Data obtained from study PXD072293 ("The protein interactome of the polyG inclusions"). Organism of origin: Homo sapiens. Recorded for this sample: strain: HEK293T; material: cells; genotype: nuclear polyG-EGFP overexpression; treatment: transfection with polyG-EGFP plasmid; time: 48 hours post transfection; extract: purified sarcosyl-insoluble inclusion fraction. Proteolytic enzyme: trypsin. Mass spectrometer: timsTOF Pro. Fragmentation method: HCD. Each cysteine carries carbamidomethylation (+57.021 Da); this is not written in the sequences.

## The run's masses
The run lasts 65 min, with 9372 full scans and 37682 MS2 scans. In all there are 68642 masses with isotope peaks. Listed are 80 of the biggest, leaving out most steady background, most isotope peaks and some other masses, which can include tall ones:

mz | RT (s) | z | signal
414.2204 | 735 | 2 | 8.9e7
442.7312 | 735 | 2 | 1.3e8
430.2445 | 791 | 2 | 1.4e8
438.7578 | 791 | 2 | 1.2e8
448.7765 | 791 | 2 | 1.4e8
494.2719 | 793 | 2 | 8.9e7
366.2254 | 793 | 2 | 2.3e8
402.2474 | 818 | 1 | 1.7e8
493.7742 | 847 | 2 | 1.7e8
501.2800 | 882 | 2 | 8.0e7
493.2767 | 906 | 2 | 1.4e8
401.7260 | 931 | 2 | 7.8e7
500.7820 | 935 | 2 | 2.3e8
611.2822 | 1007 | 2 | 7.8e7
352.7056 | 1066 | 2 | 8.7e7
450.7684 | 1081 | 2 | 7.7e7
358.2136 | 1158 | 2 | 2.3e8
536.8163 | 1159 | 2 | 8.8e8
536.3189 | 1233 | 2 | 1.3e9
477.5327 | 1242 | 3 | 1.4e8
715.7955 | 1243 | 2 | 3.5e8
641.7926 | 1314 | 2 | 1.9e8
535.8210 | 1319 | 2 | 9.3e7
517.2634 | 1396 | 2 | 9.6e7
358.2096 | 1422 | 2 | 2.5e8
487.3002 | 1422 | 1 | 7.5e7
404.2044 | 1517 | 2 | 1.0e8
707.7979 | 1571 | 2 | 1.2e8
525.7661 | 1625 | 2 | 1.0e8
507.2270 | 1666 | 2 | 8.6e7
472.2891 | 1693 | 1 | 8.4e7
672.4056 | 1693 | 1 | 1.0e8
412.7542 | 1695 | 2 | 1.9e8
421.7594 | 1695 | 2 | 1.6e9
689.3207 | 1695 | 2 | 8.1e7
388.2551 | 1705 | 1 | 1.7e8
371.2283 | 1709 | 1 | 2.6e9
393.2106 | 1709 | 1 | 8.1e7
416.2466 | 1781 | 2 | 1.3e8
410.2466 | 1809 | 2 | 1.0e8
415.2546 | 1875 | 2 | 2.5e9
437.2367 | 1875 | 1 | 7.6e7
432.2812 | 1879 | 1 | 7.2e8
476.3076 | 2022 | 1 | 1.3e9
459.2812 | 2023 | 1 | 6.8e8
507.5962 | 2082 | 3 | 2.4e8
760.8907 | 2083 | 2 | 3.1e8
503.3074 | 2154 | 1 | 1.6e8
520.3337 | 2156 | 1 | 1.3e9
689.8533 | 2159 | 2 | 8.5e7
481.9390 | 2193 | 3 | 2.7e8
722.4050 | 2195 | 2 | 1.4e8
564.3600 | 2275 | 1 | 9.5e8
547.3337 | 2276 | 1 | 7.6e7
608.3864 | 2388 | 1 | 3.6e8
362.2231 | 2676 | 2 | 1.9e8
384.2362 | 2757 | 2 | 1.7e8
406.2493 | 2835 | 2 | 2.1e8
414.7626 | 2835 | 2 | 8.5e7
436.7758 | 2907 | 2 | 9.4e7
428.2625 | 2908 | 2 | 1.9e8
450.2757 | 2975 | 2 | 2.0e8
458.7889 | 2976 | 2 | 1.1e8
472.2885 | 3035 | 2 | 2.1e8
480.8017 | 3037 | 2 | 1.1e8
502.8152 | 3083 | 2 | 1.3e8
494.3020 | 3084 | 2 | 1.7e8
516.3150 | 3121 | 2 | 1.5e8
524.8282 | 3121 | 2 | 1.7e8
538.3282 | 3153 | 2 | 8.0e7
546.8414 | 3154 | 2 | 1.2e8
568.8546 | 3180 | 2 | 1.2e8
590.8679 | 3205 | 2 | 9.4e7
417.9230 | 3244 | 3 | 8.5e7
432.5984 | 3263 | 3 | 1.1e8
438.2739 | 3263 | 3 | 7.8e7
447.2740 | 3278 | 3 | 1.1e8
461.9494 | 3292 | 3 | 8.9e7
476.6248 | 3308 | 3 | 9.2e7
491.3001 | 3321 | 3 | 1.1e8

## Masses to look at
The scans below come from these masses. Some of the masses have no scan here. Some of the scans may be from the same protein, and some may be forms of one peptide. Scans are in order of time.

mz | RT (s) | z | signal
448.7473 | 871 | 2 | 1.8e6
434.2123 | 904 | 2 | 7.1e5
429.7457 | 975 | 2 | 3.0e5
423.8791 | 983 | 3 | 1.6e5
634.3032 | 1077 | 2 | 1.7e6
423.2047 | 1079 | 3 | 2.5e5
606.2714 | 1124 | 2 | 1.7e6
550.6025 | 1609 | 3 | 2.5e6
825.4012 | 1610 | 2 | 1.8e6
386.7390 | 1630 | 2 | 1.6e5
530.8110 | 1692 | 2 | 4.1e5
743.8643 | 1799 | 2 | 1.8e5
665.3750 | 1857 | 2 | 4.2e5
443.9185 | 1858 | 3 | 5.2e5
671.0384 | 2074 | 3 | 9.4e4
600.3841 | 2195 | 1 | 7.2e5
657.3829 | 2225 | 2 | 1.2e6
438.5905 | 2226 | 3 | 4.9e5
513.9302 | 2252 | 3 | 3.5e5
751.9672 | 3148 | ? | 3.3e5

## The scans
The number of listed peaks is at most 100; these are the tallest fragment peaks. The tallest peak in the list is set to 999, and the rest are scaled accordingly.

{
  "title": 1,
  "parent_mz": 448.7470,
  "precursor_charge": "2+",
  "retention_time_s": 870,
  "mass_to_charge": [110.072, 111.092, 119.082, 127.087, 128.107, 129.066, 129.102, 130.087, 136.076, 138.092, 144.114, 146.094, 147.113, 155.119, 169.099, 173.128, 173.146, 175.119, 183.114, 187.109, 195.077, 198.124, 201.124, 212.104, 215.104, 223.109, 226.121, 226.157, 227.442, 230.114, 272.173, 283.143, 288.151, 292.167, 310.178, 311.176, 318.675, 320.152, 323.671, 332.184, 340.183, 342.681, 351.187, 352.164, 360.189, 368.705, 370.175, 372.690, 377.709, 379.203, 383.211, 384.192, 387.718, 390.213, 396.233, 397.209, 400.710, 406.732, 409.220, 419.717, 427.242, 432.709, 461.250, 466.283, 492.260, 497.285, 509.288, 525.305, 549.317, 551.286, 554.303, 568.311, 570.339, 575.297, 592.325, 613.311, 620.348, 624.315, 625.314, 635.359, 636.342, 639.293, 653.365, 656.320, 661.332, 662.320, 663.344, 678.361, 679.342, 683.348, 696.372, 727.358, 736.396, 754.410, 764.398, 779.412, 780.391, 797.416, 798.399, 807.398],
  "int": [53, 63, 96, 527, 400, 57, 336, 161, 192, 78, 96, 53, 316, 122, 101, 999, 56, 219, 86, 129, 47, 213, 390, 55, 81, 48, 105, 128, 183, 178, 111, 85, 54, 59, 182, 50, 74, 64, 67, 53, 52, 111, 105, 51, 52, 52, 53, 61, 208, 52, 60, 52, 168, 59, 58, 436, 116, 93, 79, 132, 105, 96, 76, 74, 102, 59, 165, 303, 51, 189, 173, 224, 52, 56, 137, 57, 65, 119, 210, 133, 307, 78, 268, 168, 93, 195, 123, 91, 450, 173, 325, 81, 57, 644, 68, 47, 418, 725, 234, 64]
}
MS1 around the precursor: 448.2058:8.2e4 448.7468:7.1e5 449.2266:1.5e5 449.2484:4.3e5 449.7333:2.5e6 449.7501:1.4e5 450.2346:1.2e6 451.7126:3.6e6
Best candidate: VTQK(carb)SYK
How sure: good
Fragment ions:
| m/z | ion |
|---|---|
| 129.102 | y1-H2O |
| 130.087 | y1-NH3 |
| 136.076 | immonium Y |
| 147.113 | y1 |
| 173.128 | a2 |
| 183.114 | b2-H2O |
| 201.124 | b2 |
| 292.167 | y2-H2O |
| 310.178 | y2 |
| 311.176 | b3-H2O |
| 379.203 | y3-H2O |
| 397.209 | y3 |
| 551.286 | y4-NH3 |
| 568.311 | y4 |
| 678.361 | y5-H2O |
| 679.342 | y5-NH3 |
| 696.372 | y5 |
| 779.412 | y6-H2O |
| 780.391 | y6-NH3 |
| 797.416 | y6 |

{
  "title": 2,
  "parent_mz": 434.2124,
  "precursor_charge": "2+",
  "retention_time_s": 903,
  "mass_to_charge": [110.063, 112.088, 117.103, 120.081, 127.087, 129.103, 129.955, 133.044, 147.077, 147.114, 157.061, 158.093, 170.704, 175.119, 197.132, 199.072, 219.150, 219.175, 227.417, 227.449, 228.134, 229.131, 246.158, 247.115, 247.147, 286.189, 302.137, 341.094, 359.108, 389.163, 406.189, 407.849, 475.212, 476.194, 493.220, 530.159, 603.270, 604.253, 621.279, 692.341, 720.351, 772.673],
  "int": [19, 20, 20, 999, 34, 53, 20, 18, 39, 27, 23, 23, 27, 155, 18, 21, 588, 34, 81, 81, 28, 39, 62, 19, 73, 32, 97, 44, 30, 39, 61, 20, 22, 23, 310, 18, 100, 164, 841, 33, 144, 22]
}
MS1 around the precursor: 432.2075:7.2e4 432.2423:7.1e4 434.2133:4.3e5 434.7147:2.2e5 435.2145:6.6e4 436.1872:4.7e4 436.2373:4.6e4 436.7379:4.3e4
Best candidate: FVQSCAR
How sure: firm
Fragment ions:
| m/z | ion |
|---|---|
| 112.088 | immonium R-NH3 |
| 120.081 | immonium F |
| 133.044 | immonium C(cam) |
| 158.093 | y1-NH3 |
| 175.119 | y1 |
| 219.150 | a2 |
| 228.134 | internal VQ |
| 229.131 | b2-H2O |
| 246.158 | y2 |
| 247.115 | y4++ |
| 247.147 | b2 |
| 302.137 | y5-H2O++ |
| 389.163 | y3-NH3 |
| 406.189 | y3 |
| 475.212 | y4-H2O |
| 476.194 | y4-NH3 |
| 493.220 | y4 |
| 603.270 | y5-H2O |
| 604.253 | b5-H2O |
| 621.279 | y5 |
| 720.351 | y6 |

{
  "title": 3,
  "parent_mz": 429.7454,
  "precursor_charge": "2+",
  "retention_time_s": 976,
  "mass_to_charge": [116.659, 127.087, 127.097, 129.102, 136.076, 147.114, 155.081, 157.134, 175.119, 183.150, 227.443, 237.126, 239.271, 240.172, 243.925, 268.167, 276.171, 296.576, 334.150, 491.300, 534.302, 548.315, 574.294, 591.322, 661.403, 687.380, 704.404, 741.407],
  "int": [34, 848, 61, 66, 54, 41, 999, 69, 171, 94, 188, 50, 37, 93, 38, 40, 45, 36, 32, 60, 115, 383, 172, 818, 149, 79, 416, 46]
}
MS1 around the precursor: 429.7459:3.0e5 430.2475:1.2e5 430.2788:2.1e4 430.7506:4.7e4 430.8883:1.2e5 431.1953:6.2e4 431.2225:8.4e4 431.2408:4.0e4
Best candidate: GPIGSK(carb)TR
How sure: good
Fragment ions:
| m/z | ion |
|---|---|
| 127.087 | a2 |
| 155.081 | b2 |
| 175.119 | y1 |
| 240.172 | a3 |
| 268.167 | b3 |
| 276.171 | y2 |
| 534.302 | y4 |
| 574.294 | y5-NH3 |
| 591.322 | y5 |
| 687.380 | y6-NH3 |
| 704.404 | y6 |

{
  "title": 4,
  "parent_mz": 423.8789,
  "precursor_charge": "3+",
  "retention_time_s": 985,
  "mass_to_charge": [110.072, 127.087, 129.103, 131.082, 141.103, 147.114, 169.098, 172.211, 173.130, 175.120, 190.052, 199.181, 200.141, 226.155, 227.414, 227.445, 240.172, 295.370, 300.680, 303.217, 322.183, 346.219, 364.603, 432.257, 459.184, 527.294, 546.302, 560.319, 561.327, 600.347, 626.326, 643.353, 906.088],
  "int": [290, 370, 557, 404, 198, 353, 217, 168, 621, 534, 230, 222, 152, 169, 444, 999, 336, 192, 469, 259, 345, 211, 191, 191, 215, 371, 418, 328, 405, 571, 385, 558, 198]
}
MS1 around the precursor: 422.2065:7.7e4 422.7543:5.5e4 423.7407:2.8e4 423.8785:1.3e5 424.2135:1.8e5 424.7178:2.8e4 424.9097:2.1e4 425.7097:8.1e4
Best candidate: SAQDGPAPAEK(carb)R
How sure: tentative
Fragment ions:
| m/z | ion |
|---|---|
| 131.082 | a2 |
| 175.120 | y1 |
| 322.183 | y5++ |
| 346.219 | y2 |
| 459.184 | b5 |
| 546.302 | y4 |
| 626.326 | y5-NH3 |
| 643.353 | y5 |

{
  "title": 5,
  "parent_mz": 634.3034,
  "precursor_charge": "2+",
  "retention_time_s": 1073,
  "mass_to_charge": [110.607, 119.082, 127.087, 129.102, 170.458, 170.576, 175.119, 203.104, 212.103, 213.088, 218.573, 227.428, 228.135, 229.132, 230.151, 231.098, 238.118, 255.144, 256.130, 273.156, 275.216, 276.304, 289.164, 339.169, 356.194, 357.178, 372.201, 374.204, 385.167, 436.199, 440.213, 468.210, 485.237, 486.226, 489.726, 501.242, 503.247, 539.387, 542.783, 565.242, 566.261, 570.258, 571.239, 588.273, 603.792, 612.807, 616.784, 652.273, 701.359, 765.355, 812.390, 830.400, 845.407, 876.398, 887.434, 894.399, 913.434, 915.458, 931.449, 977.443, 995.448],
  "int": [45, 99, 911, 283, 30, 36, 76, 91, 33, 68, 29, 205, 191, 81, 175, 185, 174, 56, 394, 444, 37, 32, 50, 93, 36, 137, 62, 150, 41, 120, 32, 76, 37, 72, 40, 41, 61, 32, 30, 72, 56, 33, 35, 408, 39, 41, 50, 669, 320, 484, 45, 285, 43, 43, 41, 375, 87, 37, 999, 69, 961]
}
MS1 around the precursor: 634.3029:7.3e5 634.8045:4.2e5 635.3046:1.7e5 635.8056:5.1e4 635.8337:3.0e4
Best candidate: TK(carb)TEISEM(ox)NR
How sure: good
Fragment ions:
| m/z | ion |
|---|---|
| 175.119 | y1 |
| 203.104 | internal TE-CO |
| 213.088 | internal TE-H2O |
| 231.098 | internal TE |
| 255.144 | b2-H2O |
| 256.130 | b2-NH3 |
| 273.156 | b2 |
| 289.164 | y2 |
| 356.194 | b3-H2O |
| 357.178 | b3-NH3 |
| 372.201 | y3-CH4SO |
| 374.204 | b3 |
| 436.199 | y3 |
| 485.237 | b4-H2O |
| 501.242 | y4-CH4SO |
| 503.247 | b4 |
| 565.242 | y4 |
| 588.273 | y5-CH4SO |
| 652.273 | y5 |
| 701.359 | y6-CH4SO |
| 765.355 | y6 |
| 830.400 | y7-CH4SO |
| 894.399 | y7 |
| 931.449 | y8-CH4SO |
| 977.443 | y8-H2O |
| 995.448 | y8 |

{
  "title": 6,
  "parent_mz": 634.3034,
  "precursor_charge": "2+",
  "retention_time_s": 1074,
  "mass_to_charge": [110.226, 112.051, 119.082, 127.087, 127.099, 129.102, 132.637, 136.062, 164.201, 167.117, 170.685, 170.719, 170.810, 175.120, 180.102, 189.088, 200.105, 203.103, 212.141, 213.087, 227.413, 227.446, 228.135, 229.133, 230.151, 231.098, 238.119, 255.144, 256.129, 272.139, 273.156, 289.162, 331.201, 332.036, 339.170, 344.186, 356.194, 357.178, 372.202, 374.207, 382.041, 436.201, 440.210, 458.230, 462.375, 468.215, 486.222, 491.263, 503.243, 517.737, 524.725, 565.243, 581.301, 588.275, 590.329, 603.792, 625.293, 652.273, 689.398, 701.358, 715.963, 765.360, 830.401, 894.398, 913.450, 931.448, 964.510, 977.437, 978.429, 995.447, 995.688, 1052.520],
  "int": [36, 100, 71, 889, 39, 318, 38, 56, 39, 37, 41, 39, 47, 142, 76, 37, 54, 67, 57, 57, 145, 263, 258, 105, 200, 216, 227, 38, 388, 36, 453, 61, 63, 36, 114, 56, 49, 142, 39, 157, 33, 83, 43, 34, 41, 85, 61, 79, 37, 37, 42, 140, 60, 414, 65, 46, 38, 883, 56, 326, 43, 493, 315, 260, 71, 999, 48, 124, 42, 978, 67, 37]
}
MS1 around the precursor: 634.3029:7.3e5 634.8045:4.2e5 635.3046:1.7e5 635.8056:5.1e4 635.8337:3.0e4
Same precursor as scan 5 and at about the same time. Shared peaks include scan 5's y1, y2, y3, y4, y5, y6, y7 and y8.
Best candidate: TK(carb)TEISEM(ox)NR
How sure: good
Fragment ions:
| m/z | ion |
|---|---|
| 175.120 | y1 |
| 203.103 | internal TE-CO |
| 213.087 | internal TE-H2O |
| 231.098 | internal TE |
| 255.144 | b2-H2O |
| 256.129 | b2-NH3 |
| 272.139 | y2-NH3 |
| 273.156 | b2 |
| 289.162 | y2 |
| 356.194 | b3-H2O |
| 357.178 | b3-NH3 |
| 372.202 | y3-CH4SO |
| 374.207 | b3 |
| 436.201 | y3 |
| 486.222 | b4-NH3 |
| 503.243 | b4 |
| 565.243 | y4 |
| 588.275 | y5-CH4SO |
| 625.293 | parent-H2O++ |
| 652.273 | y5 |
| 701.358 | y6-CH4SO |
| 765.360 | y6 |
| 830.401 | y7-CH4SO |
| 894.398 | y7 |
| 931.448 | y8-CH4SO |
| 977.437 | y8-H2O |
| 978.429 | y8-NH3 |
| 995.447 | y8 |

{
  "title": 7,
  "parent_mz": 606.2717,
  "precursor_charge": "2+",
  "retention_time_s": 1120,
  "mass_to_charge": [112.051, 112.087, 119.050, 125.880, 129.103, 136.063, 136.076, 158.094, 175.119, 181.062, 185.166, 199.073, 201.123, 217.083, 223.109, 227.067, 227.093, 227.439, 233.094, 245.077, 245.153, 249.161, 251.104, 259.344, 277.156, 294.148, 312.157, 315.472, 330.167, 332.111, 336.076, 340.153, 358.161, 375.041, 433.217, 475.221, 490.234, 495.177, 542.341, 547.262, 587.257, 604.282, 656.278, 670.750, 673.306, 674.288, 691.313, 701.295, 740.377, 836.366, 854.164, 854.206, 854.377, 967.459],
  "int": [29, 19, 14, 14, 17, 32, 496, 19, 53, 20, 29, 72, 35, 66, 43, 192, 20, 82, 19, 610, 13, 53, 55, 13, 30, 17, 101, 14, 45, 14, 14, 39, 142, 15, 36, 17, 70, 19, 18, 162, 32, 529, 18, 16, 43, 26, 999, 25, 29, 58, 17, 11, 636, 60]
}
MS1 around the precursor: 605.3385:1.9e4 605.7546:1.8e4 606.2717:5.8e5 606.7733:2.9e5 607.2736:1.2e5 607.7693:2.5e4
Best candidate: EDIYSGGGGGGSR
How sure: firm
Fragment ions:
| m/z | ion |
|---|---|
| 112.087 | immonium R-NH3 |
| 136.076 | immonium Y |
| 158.094 | y1-NH3 |
| 175.119 | y1 |
| 217.083 | a2 |
| 223.109 | internal YS-CO |
| 227.067 | b2-H2O |
| 233.094 | internal YS-H2O |
| 245.077 | b2 |
| 249.161 | internal IY-CO |
| 251.104 | internal YS |
| 277.156 | internal IY |
| 330.167 | a3 |
| 340.153 | b3-H2O |
| 358.161 | b3 |
| 433.217 | y5 |
| 490.234 | y6 |
| 547.262 | y7 |
| 587.257 | y8-NH3 |
| 604.282 | y8 |
| 673.306 | y9-H2O |
| 674.288 | y9-NH3 |
| 691.313 | y9 |
| 836.366 | y10-H2O |
| 854.377 | y10 |
| 967.459 | y11 |

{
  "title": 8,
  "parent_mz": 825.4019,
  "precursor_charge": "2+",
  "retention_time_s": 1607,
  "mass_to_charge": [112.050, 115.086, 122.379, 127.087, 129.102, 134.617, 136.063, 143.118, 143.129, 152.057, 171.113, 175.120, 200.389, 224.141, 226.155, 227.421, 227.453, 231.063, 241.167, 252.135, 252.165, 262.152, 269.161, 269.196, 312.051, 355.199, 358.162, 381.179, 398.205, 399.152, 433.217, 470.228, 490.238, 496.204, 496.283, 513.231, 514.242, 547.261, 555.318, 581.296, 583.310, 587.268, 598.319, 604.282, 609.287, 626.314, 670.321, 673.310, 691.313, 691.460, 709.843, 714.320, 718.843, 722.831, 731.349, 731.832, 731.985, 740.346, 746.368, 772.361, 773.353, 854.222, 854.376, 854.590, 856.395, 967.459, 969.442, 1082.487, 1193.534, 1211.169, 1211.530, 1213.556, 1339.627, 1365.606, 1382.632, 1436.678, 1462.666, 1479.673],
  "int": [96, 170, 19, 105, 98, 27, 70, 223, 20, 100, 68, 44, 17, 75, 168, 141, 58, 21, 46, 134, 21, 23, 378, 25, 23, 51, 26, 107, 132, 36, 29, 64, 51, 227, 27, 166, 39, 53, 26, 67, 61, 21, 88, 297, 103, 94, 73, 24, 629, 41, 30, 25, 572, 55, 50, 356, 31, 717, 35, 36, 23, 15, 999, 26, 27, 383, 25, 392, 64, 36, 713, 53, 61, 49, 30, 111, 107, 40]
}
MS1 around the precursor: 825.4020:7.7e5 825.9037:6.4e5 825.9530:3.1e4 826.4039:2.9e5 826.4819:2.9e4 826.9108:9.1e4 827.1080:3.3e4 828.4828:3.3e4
Against scan 7, this peptide measures about 438.26 Da heavier. The peaks in common include that scan's y1, y5, y6, y7, y8, y9, y10 and y11.
Best candidate: AVPK(carb)EDIYSGGGGGGSR
How sure: good
Fragment ions:
| m/z | ion |
|---|---|
| 143.118 | a2 |
| 171.113 | b2 |
| 175.120 | y1 |
| 241.167 | internal PK(carb)-CO |
| 262.152 | y2 |
| 269.161 | internal PK(carb) |
| 358.162 | internal EDI |
| 398.205 | internal PK(carb)E |
| 433.217 | y5 |
| 490.238 | y6 |
| 513.231 | internal PK(carb)ED |
| 547.261 | y7 |
| 604.282 | y8 |
| 626.314 | internal PK(carb)EDI |
| 691.313 | y9 |
| 731.832 | y15-NH3++ |
| 740.346 | y15++ |
| 854.376 | y10 |
| 967.459 | y11 |
| 1082.487 | y12 |
| 1211.530 | y13 |
| 1365.606 | y14-NH3 |
| 1382.632 | y14 |
| 1462.666 | y15-NH3 |
| 1479.673 | y15 |

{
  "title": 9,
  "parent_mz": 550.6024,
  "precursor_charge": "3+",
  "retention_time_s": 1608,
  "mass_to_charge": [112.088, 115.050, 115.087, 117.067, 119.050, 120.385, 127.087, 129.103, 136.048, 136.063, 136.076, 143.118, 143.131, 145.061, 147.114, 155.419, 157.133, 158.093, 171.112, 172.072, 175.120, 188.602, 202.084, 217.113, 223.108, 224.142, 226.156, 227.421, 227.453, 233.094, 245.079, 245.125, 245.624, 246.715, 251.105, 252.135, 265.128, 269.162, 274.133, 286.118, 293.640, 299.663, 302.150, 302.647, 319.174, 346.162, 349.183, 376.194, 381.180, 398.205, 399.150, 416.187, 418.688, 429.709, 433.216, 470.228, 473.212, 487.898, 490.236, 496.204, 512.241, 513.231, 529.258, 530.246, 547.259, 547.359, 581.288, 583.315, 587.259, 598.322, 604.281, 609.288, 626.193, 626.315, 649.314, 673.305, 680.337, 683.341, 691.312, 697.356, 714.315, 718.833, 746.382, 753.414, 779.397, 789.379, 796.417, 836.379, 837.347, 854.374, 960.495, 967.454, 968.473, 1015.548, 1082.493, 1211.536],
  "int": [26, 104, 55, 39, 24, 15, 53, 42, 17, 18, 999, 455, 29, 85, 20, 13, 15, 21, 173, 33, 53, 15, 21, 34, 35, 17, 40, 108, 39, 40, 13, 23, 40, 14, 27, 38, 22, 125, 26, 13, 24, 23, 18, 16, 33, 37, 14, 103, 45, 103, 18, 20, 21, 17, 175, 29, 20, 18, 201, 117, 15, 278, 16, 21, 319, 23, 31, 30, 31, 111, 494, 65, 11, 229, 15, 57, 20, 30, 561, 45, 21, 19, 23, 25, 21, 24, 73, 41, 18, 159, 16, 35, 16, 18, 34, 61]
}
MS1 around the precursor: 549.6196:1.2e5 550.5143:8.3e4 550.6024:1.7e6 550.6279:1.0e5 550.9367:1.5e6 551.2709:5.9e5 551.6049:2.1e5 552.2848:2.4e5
Same neutral mass as scan 8, in a different charge state and at about the same time. The peaks in common include that scan's y6, y7, y8, y9, y10, y11, y12 and y13.
Best candidate: AVPK(carb)EDIYSGGGGGGSR
How sure: good
Fragment ions:
| m/z | ion |
|---|---|
| 112.088 | immonium R-NH3 |
| 115.050 | internal GG |
| 117.067 | internal SG-CO |
| 136.076 | immonium Y |
| 143.118 | a2 |
| 145.061 | internal SG |
| 158.093 | y1-NH3 |
| 171.112 | b2 |
| 172.072 | internal GGG |
| 175.120 | y1 |
| 188.602 | y4++ |
| 202.084 | internal SGG |
| 217.113 | y5++ |
| 223.108 | internal YS-CO |
| 233.094 | internal YS-H2O |
| 245.079 | internal ED |
| 245.125 | y2-NH3 |
| 245.624 | y6++ |
| 251.105 | internal YS |
| 265.128 | y7-H2O++ |
| 269.162 | internal PK(carb) |
| 274.133 | y7++ |
| 293.640 | y8-H2O++ |
| 302.150 | y3-NH3 |
| 302.647 | y8++ |
| 319.174 | y3 |
| 346.162 | y9++ |
| 376.194 | y4 |
| 398.205 | internal PK(carb)E |
| 416.187 | y5-NH3 |
| 418.688 | y10-H2O++ |
| 433.216 | y5 |
| 473.212 | y6-NH3 |
| 490.236 | y6 |
| 513.231 | internal PK(carb)ED |
| 529.258 | y7-H2O |
| 547.259 | y7 |
| 587.259 | y8-NH3 |
| 604.281 | y8 |
| 609.288 | b12++ |
| 626.315 | internal PK(carb)EDI |
| 673.305 | y9-H2O |
| 683.341 | b6 |
| 691.312 | y9 |
| 779.397 | b7-NH3 |
| 789.379 | internal PK(carb)EDIY |
| 796.417 | b7 |
| 836.379 | y10-H2O |
| 837.347 | y10-NH3 |
| 854.374 | y10 |
| 967.454 | y11 |
| 1082.493 | y12 |
| 1211.536 | y13 |

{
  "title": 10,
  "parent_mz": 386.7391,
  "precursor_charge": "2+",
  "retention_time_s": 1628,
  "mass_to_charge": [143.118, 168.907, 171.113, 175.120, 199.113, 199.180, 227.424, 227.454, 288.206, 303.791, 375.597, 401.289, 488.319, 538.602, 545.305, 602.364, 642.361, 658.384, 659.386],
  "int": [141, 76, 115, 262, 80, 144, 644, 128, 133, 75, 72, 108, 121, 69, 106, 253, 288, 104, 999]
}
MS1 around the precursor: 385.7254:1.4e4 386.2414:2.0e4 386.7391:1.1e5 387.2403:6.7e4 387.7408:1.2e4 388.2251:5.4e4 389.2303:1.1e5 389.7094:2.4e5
Best candidate: LGNSLLR
How sure: firm
Fragment ions:
| m/z | ion |
|---|---|
| 143.118 | a2 |
| 171.113 | b2 |
| 175.120 | y1 |
| 288.206 | y2 |
| 401.289 | y3 |
| 488.319 | y4 |
| 602.364 | y5 |
| 642.361 | y6-NH3 |
| 659.386 | y6 |

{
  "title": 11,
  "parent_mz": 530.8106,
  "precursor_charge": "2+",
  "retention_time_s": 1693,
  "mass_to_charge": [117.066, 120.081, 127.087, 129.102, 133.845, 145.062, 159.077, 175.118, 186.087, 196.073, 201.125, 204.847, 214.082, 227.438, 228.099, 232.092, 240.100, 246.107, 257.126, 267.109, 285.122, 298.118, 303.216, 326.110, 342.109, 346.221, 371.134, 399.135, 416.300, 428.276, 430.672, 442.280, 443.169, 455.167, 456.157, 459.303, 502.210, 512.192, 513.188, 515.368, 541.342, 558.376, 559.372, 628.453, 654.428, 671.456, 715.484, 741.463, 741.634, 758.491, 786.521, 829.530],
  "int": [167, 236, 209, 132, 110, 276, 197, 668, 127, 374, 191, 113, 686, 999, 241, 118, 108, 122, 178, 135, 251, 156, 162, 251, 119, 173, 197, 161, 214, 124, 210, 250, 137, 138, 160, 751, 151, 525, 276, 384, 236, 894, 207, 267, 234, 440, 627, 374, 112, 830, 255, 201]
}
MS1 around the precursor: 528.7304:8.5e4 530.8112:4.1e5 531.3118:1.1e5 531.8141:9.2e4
Best candidate: GSSASLVLK(carb)R
How sure: good
Fragment ions:
| m/z | ion |
|---|---|
| 117.066 | a2 |
| 145.062 | b2 |
| 159.077 | internal SA |
| 175.118 | y1 |
| 201.125 | internal SL |
| 214.082 | b3-H2O |
| 228.099 | internal SSA-H2O |
| 232.092 | b3 |
| 246.107 | internal SSA |
| 285.122 | b4-H2O |
| 346.221 | y2 |
| 442.280 | y3-NH3 |
| 459.303 | y3 |
| 541.342 | y4-NH3 |
| 558.376 | y4 |
| 654.428 | y5-NH3 |
| 671.456 | y5 |
| 741.463 | y6-NH3 |
| 758.491 | y6 |
| 829.530 | y7 |

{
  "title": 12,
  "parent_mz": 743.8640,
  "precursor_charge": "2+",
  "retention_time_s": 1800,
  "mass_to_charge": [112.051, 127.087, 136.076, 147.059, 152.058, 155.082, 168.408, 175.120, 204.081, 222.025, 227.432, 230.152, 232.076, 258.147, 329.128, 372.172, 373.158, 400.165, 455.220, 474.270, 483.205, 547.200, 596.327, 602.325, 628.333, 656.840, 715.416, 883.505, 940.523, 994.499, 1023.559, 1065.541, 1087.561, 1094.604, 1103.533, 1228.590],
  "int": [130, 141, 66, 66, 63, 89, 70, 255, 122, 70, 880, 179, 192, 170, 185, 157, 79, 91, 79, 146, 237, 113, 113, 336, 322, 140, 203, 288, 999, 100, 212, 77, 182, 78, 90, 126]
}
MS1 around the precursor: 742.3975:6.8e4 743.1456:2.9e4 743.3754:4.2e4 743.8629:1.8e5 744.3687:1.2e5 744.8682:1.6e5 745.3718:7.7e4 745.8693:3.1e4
Best candidate: (carb)-MGPAM(ox)GPALGAGIER
How sure: good
Fragment ions:
| m/z | ion |
|---|---|
| 127.087 | internal GP-CO |
| 147.059 | a1 |
| 155.082 | internal GP |
| 175.120 | y1 |
| 204.081 | a2 |
| 232.076 | b2 |
| 329.128 | b3 |
| 372.172 | a4 |
| 373.158 | internal GPAM(ox) |
| 400.165 | b4 |
| 474.270 | y4 |
| 483.205 | b5-CH4SO |
| 547.200 | b5 |
| 596.327 | y13-CH4SO++ |
| 602.325 | y6 |
| 628.333 | y13++ |
| 656.840 | y14++ |
| 715.416 | y7 |
| 883.505 | y9 |
| 940.523 | y10 |
| 1023.559 | y11-CH4SO |
| 1087.561 | y11 |
| 1094.604 | y12-CH4SO |

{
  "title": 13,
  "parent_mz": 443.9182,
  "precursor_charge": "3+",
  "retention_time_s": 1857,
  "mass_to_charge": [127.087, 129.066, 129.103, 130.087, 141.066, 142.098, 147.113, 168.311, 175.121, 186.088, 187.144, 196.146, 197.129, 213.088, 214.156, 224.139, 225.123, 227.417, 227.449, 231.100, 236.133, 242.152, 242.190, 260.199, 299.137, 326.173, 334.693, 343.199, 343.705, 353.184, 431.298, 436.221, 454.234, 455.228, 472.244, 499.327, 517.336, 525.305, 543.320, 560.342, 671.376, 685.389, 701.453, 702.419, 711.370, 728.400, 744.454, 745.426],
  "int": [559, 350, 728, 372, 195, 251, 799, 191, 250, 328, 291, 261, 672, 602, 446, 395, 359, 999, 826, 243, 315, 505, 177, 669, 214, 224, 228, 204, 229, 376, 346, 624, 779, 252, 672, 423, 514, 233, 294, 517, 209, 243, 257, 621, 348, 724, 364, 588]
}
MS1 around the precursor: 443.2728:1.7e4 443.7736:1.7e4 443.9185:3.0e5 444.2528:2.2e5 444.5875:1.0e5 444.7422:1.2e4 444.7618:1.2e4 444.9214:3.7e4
Best candidate: QLETLGQEK(carb)LK
How sure: good
Fragment ions:
| m/z | ion |
|---|---|
| 129.103 | y1-H2O |
| 130.087 | y1-NH3 |
| 147.113 | y1 |
| 186.088 | internal GQ |
| 213.088 | internal ET-H2O |
| 214.156 | a2 |
| 224.139 | b2-H2O |
| 225.123 | b2-NH3 |
| 231.100 | internal ET |
| 242.152 | b2 |
| 242.190 | y2-H2O |
| 260.199 | y2 |
| 343.199 | a3 |
| 353.184 | b3-H2O |
| 431.298 | y3 |
| 454.234 | b4-H2O |
| 472.244 | b4 |
| 543.320 | y4-NH3 |
| 560.342 | y4 |
| 671.376 | y5-NH3 |
| 728.400 | y6-NH3 |
| 745.426 | y6 |

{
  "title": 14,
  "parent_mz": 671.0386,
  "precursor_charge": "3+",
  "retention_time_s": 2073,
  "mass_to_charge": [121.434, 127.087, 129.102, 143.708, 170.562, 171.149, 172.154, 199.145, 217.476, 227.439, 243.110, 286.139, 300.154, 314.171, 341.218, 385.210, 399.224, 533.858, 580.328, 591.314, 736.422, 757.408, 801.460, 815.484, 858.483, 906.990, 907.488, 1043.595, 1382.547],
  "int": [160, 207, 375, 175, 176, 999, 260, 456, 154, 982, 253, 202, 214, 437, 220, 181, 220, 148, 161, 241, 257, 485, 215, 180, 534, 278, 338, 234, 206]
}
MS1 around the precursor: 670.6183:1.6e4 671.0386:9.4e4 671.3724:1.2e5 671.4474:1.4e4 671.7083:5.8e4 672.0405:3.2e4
Best candidate: VVDALGNAIDGKGPIGSK(carb)TR
How sure: speculative
Fragment ions:
| m/z | ion |
|---|---|
| 171.149 | a2 |
| 172.154 | a2 M+1 |
| 199.145 | b2 |
| 243.110 | internal GNA |
| 286.139 | internal VDA |
| 300.154 | internal DAL |
| 314.171 | b3 |
| 385.210 | b4 |
| 399.224 | internal VDAL |
| 591.314 | y5 |
| 757.408 | y15++ |
| 801.460 | y7 |
| 858.483 | y8 |
| 906.990 | y18++ |
| 907.488 | y18++ M+1 |
| 1043.595 | y10 |

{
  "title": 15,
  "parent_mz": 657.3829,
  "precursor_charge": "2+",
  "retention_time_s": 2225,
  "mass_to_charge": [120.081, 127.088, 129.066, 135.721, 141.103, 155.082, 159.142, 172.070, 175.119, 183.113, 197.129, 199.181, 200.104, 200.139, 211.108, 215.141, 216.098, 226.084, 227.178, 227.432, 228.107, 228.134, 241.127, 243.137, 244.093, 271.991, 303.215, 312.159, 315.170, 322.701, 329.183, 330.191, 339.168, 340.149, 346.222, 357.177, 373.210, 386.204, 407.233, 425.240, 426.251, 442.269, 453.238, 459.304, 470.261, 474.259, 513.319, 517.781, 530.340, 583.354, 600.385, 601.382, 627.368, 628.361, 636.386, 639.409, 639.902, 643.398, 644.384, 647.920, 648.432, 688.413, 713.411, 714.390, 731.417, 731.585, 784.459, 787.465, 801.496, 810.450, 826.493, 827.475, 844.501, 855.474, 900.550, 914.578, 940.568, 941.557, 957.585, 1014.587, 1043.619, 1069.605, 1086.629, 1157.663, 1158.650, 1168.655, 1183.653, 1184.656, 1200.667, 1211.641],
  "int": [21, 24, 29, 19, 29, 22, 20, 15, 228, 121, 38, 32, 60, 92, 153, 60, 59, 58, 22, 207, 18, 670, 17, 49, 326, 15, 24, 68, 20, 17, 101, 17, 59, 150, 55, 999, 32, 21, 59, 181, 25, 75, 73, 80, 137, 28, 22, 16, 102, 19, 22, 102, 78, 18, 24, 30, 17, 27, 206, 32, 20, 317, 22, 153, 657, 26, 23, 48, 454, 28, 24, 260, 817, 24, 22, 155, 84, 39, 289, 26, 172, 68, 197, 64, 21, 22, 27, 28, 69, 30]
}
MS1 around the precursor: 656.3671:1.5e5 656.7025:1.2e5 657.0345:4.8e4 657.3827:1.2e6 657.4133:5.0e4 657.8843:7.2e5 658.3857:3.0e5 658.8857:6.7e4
Best candidate: INEILSNALK(carb)R
How sure: good
Fragment ions:
| m/z | ion |
|---|---|
| 175.119 | y1 |
| 199.181 | internal IL-CO |
| 200.139 | a2 |
| 211.108 | b2-NH3 |
| 215.141 | internal EI-CO |
| 216.098 | internal NE-CO |
| 226.084 | internal NE-H2O |
| 227.178 | internal IL |
| 228.134 | b2 |
| 243.137 | internal EI |
| 244.093 | internal NE |
| 329.183 | a3 |
| 339.168 | b3-H2O |
| 340.149 | b3-NH3 |
| 346.222 | y2 |
| 357.177 | b3 |
| 386.204 | internal LSNA |
| 442.269 | a4 |
| 453.238 | b4-NH3 |
| 459.304 | y3 |
| 470.261 | b4 |
| 513.319 | y4-NH3 |
| 530.340 | y4 |
| 644.384 | y5 |
| 713.411 | y6-H2O |
| 714.390 | y6-NH3 |
| 731.417 | y6 |
| 826.493 | y7-H2O |
| 827.475 | y7-NH3 |
| 844.501 | y7 |
| 940.568 | y8-NH3 |
| 957.585 | y8 |
| 1069.605 | y9-NH3 |
| 1086.629 | y9 |
| 1183.653 | y10-NH3 |
| 1184.656 | y10-NH3 M+1 |
| 1200.667 | y10 |

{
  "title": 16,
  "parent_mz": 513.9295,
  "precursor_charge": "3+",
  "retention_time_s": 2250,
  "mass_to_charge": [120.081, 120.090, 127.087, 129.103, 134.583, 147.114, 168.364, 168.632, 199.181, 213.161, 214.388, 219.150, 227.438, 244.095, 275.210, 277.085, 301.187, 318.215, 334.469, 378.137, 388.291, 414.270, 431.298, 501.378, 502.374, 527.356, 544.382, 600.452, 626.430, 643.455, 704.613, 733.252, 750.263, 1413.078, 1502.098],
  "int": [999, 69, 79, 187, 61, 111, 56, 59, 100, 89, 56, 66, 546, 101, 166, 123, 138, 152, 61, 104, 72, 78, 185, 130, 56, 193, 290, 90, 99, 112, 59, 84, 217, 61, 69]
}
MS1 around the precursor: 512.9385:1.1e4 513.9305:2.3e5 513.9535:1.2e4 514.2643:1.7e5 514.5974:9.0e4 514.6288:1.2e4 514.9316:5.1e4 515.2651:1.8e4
Best candidate: TEM(ox)ENEFVLIK(carb)K
How sure: good
Fragment ions:
| m/z | ion |
|---|---|
| 120.081 | immonium F |
| 129.103 | y1-H2O |
| 147.114 | y1 |
| 213.161 | internal VL |
| 244.095 | internal EN |
| 277.085 | internal EM(ox) |
| 301.187 | y2-NH3 |
| 318.215 | y2 |
| 378.137 | b3 |
| 414.270 | y3-NH3 |
| 431.298 | y3 |
| 527.356 | y4-NH3 |
| 544.382 | y4 |
| 626.430 | y5-NH3 |
| 643.455 | y5 |
| 750.263 | b6 |

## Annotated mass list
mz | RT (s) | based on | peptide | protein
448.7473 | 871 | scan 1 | VTQK(carb)SYK | KRT8 (or a close relative)
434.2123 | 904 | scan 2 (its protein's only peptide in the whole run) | FVQSCAR | CPOX (rests on one peptide)
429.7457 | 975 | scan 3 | GPIGSK(carb)TR | ATP5F1A
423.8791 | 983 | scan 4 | SAQDGPAPAEK(carb)R (only a guess) | ELAC2, if the peptide is right
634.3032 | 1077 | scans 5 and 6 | TK(carb)TEISEM(ox)NR | KRT8 (or a close relative)
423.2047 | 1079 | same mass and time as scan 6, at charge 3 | TK(carb)TEISEM(ox)NR | KRT8 (or a close relative)
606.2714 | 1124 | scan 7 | EDIYSGGGGGGSR | HNRNPA0
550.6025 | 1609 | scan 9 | AVPK(carb)EDIYSGGGGGGSR | HNRNPA0
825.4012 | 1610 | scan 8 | AVPK(carb)EDIYSGGGGGGSR | HNRNPA0
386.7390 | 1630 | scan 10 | LGNSLLR | NUMA1
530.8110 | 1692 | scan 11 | GSSASLVLK(carb)R | SLC25A3
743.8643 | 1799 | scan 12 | (carb)-MGPAM(ox)GPALGAGIER | HNRNPM
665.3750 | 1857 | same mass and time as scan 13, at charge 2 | QLETLGQEK(carb)LK | KRT8 (or a close relative)
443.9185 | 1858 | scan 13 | QLETLGQEK(carb)LK | KRT8 (or a close relative)
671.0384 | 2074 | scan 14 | VVDALGNAIDGKGPIGSK(carb)TR (only a guess) | ATP5F1A, if the peptide is right
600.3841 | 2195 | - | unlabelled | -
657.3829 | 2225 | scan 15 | INEILSNALK(carb)R | HNRNPM
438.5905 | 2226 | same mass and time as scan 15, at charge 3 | INEILSNALK(carb)R | HNRNPM
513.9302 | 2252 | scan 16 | TEM(ox)ENEFVLIK(carb)K | KRT8 (or a close relative)
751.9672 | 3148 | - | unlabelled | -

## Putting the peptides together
- Scans 1, 5, 6, 13 and 16: 4 peptides of Keratin, type II cytoskeletal 8 (KRT8, P05787). These scans cover residues 5-11, 150-160, 187-198 and 303-312 of its 483 residues.
- Scans 7, 8 and 9: 2 peptides of Heterogeneous nuclear ribonucleoprotein A0 (HNRNPA0, Q13151). These scans cover residues 173-189 of its 305 residues.
- Scans 12 and 15: 2 peptides of Heterogeneous nuclear ribonucleoprotein M (HNRNPM, P52272). These scans cover residues 372-382 and 592-606 of its 730 residues.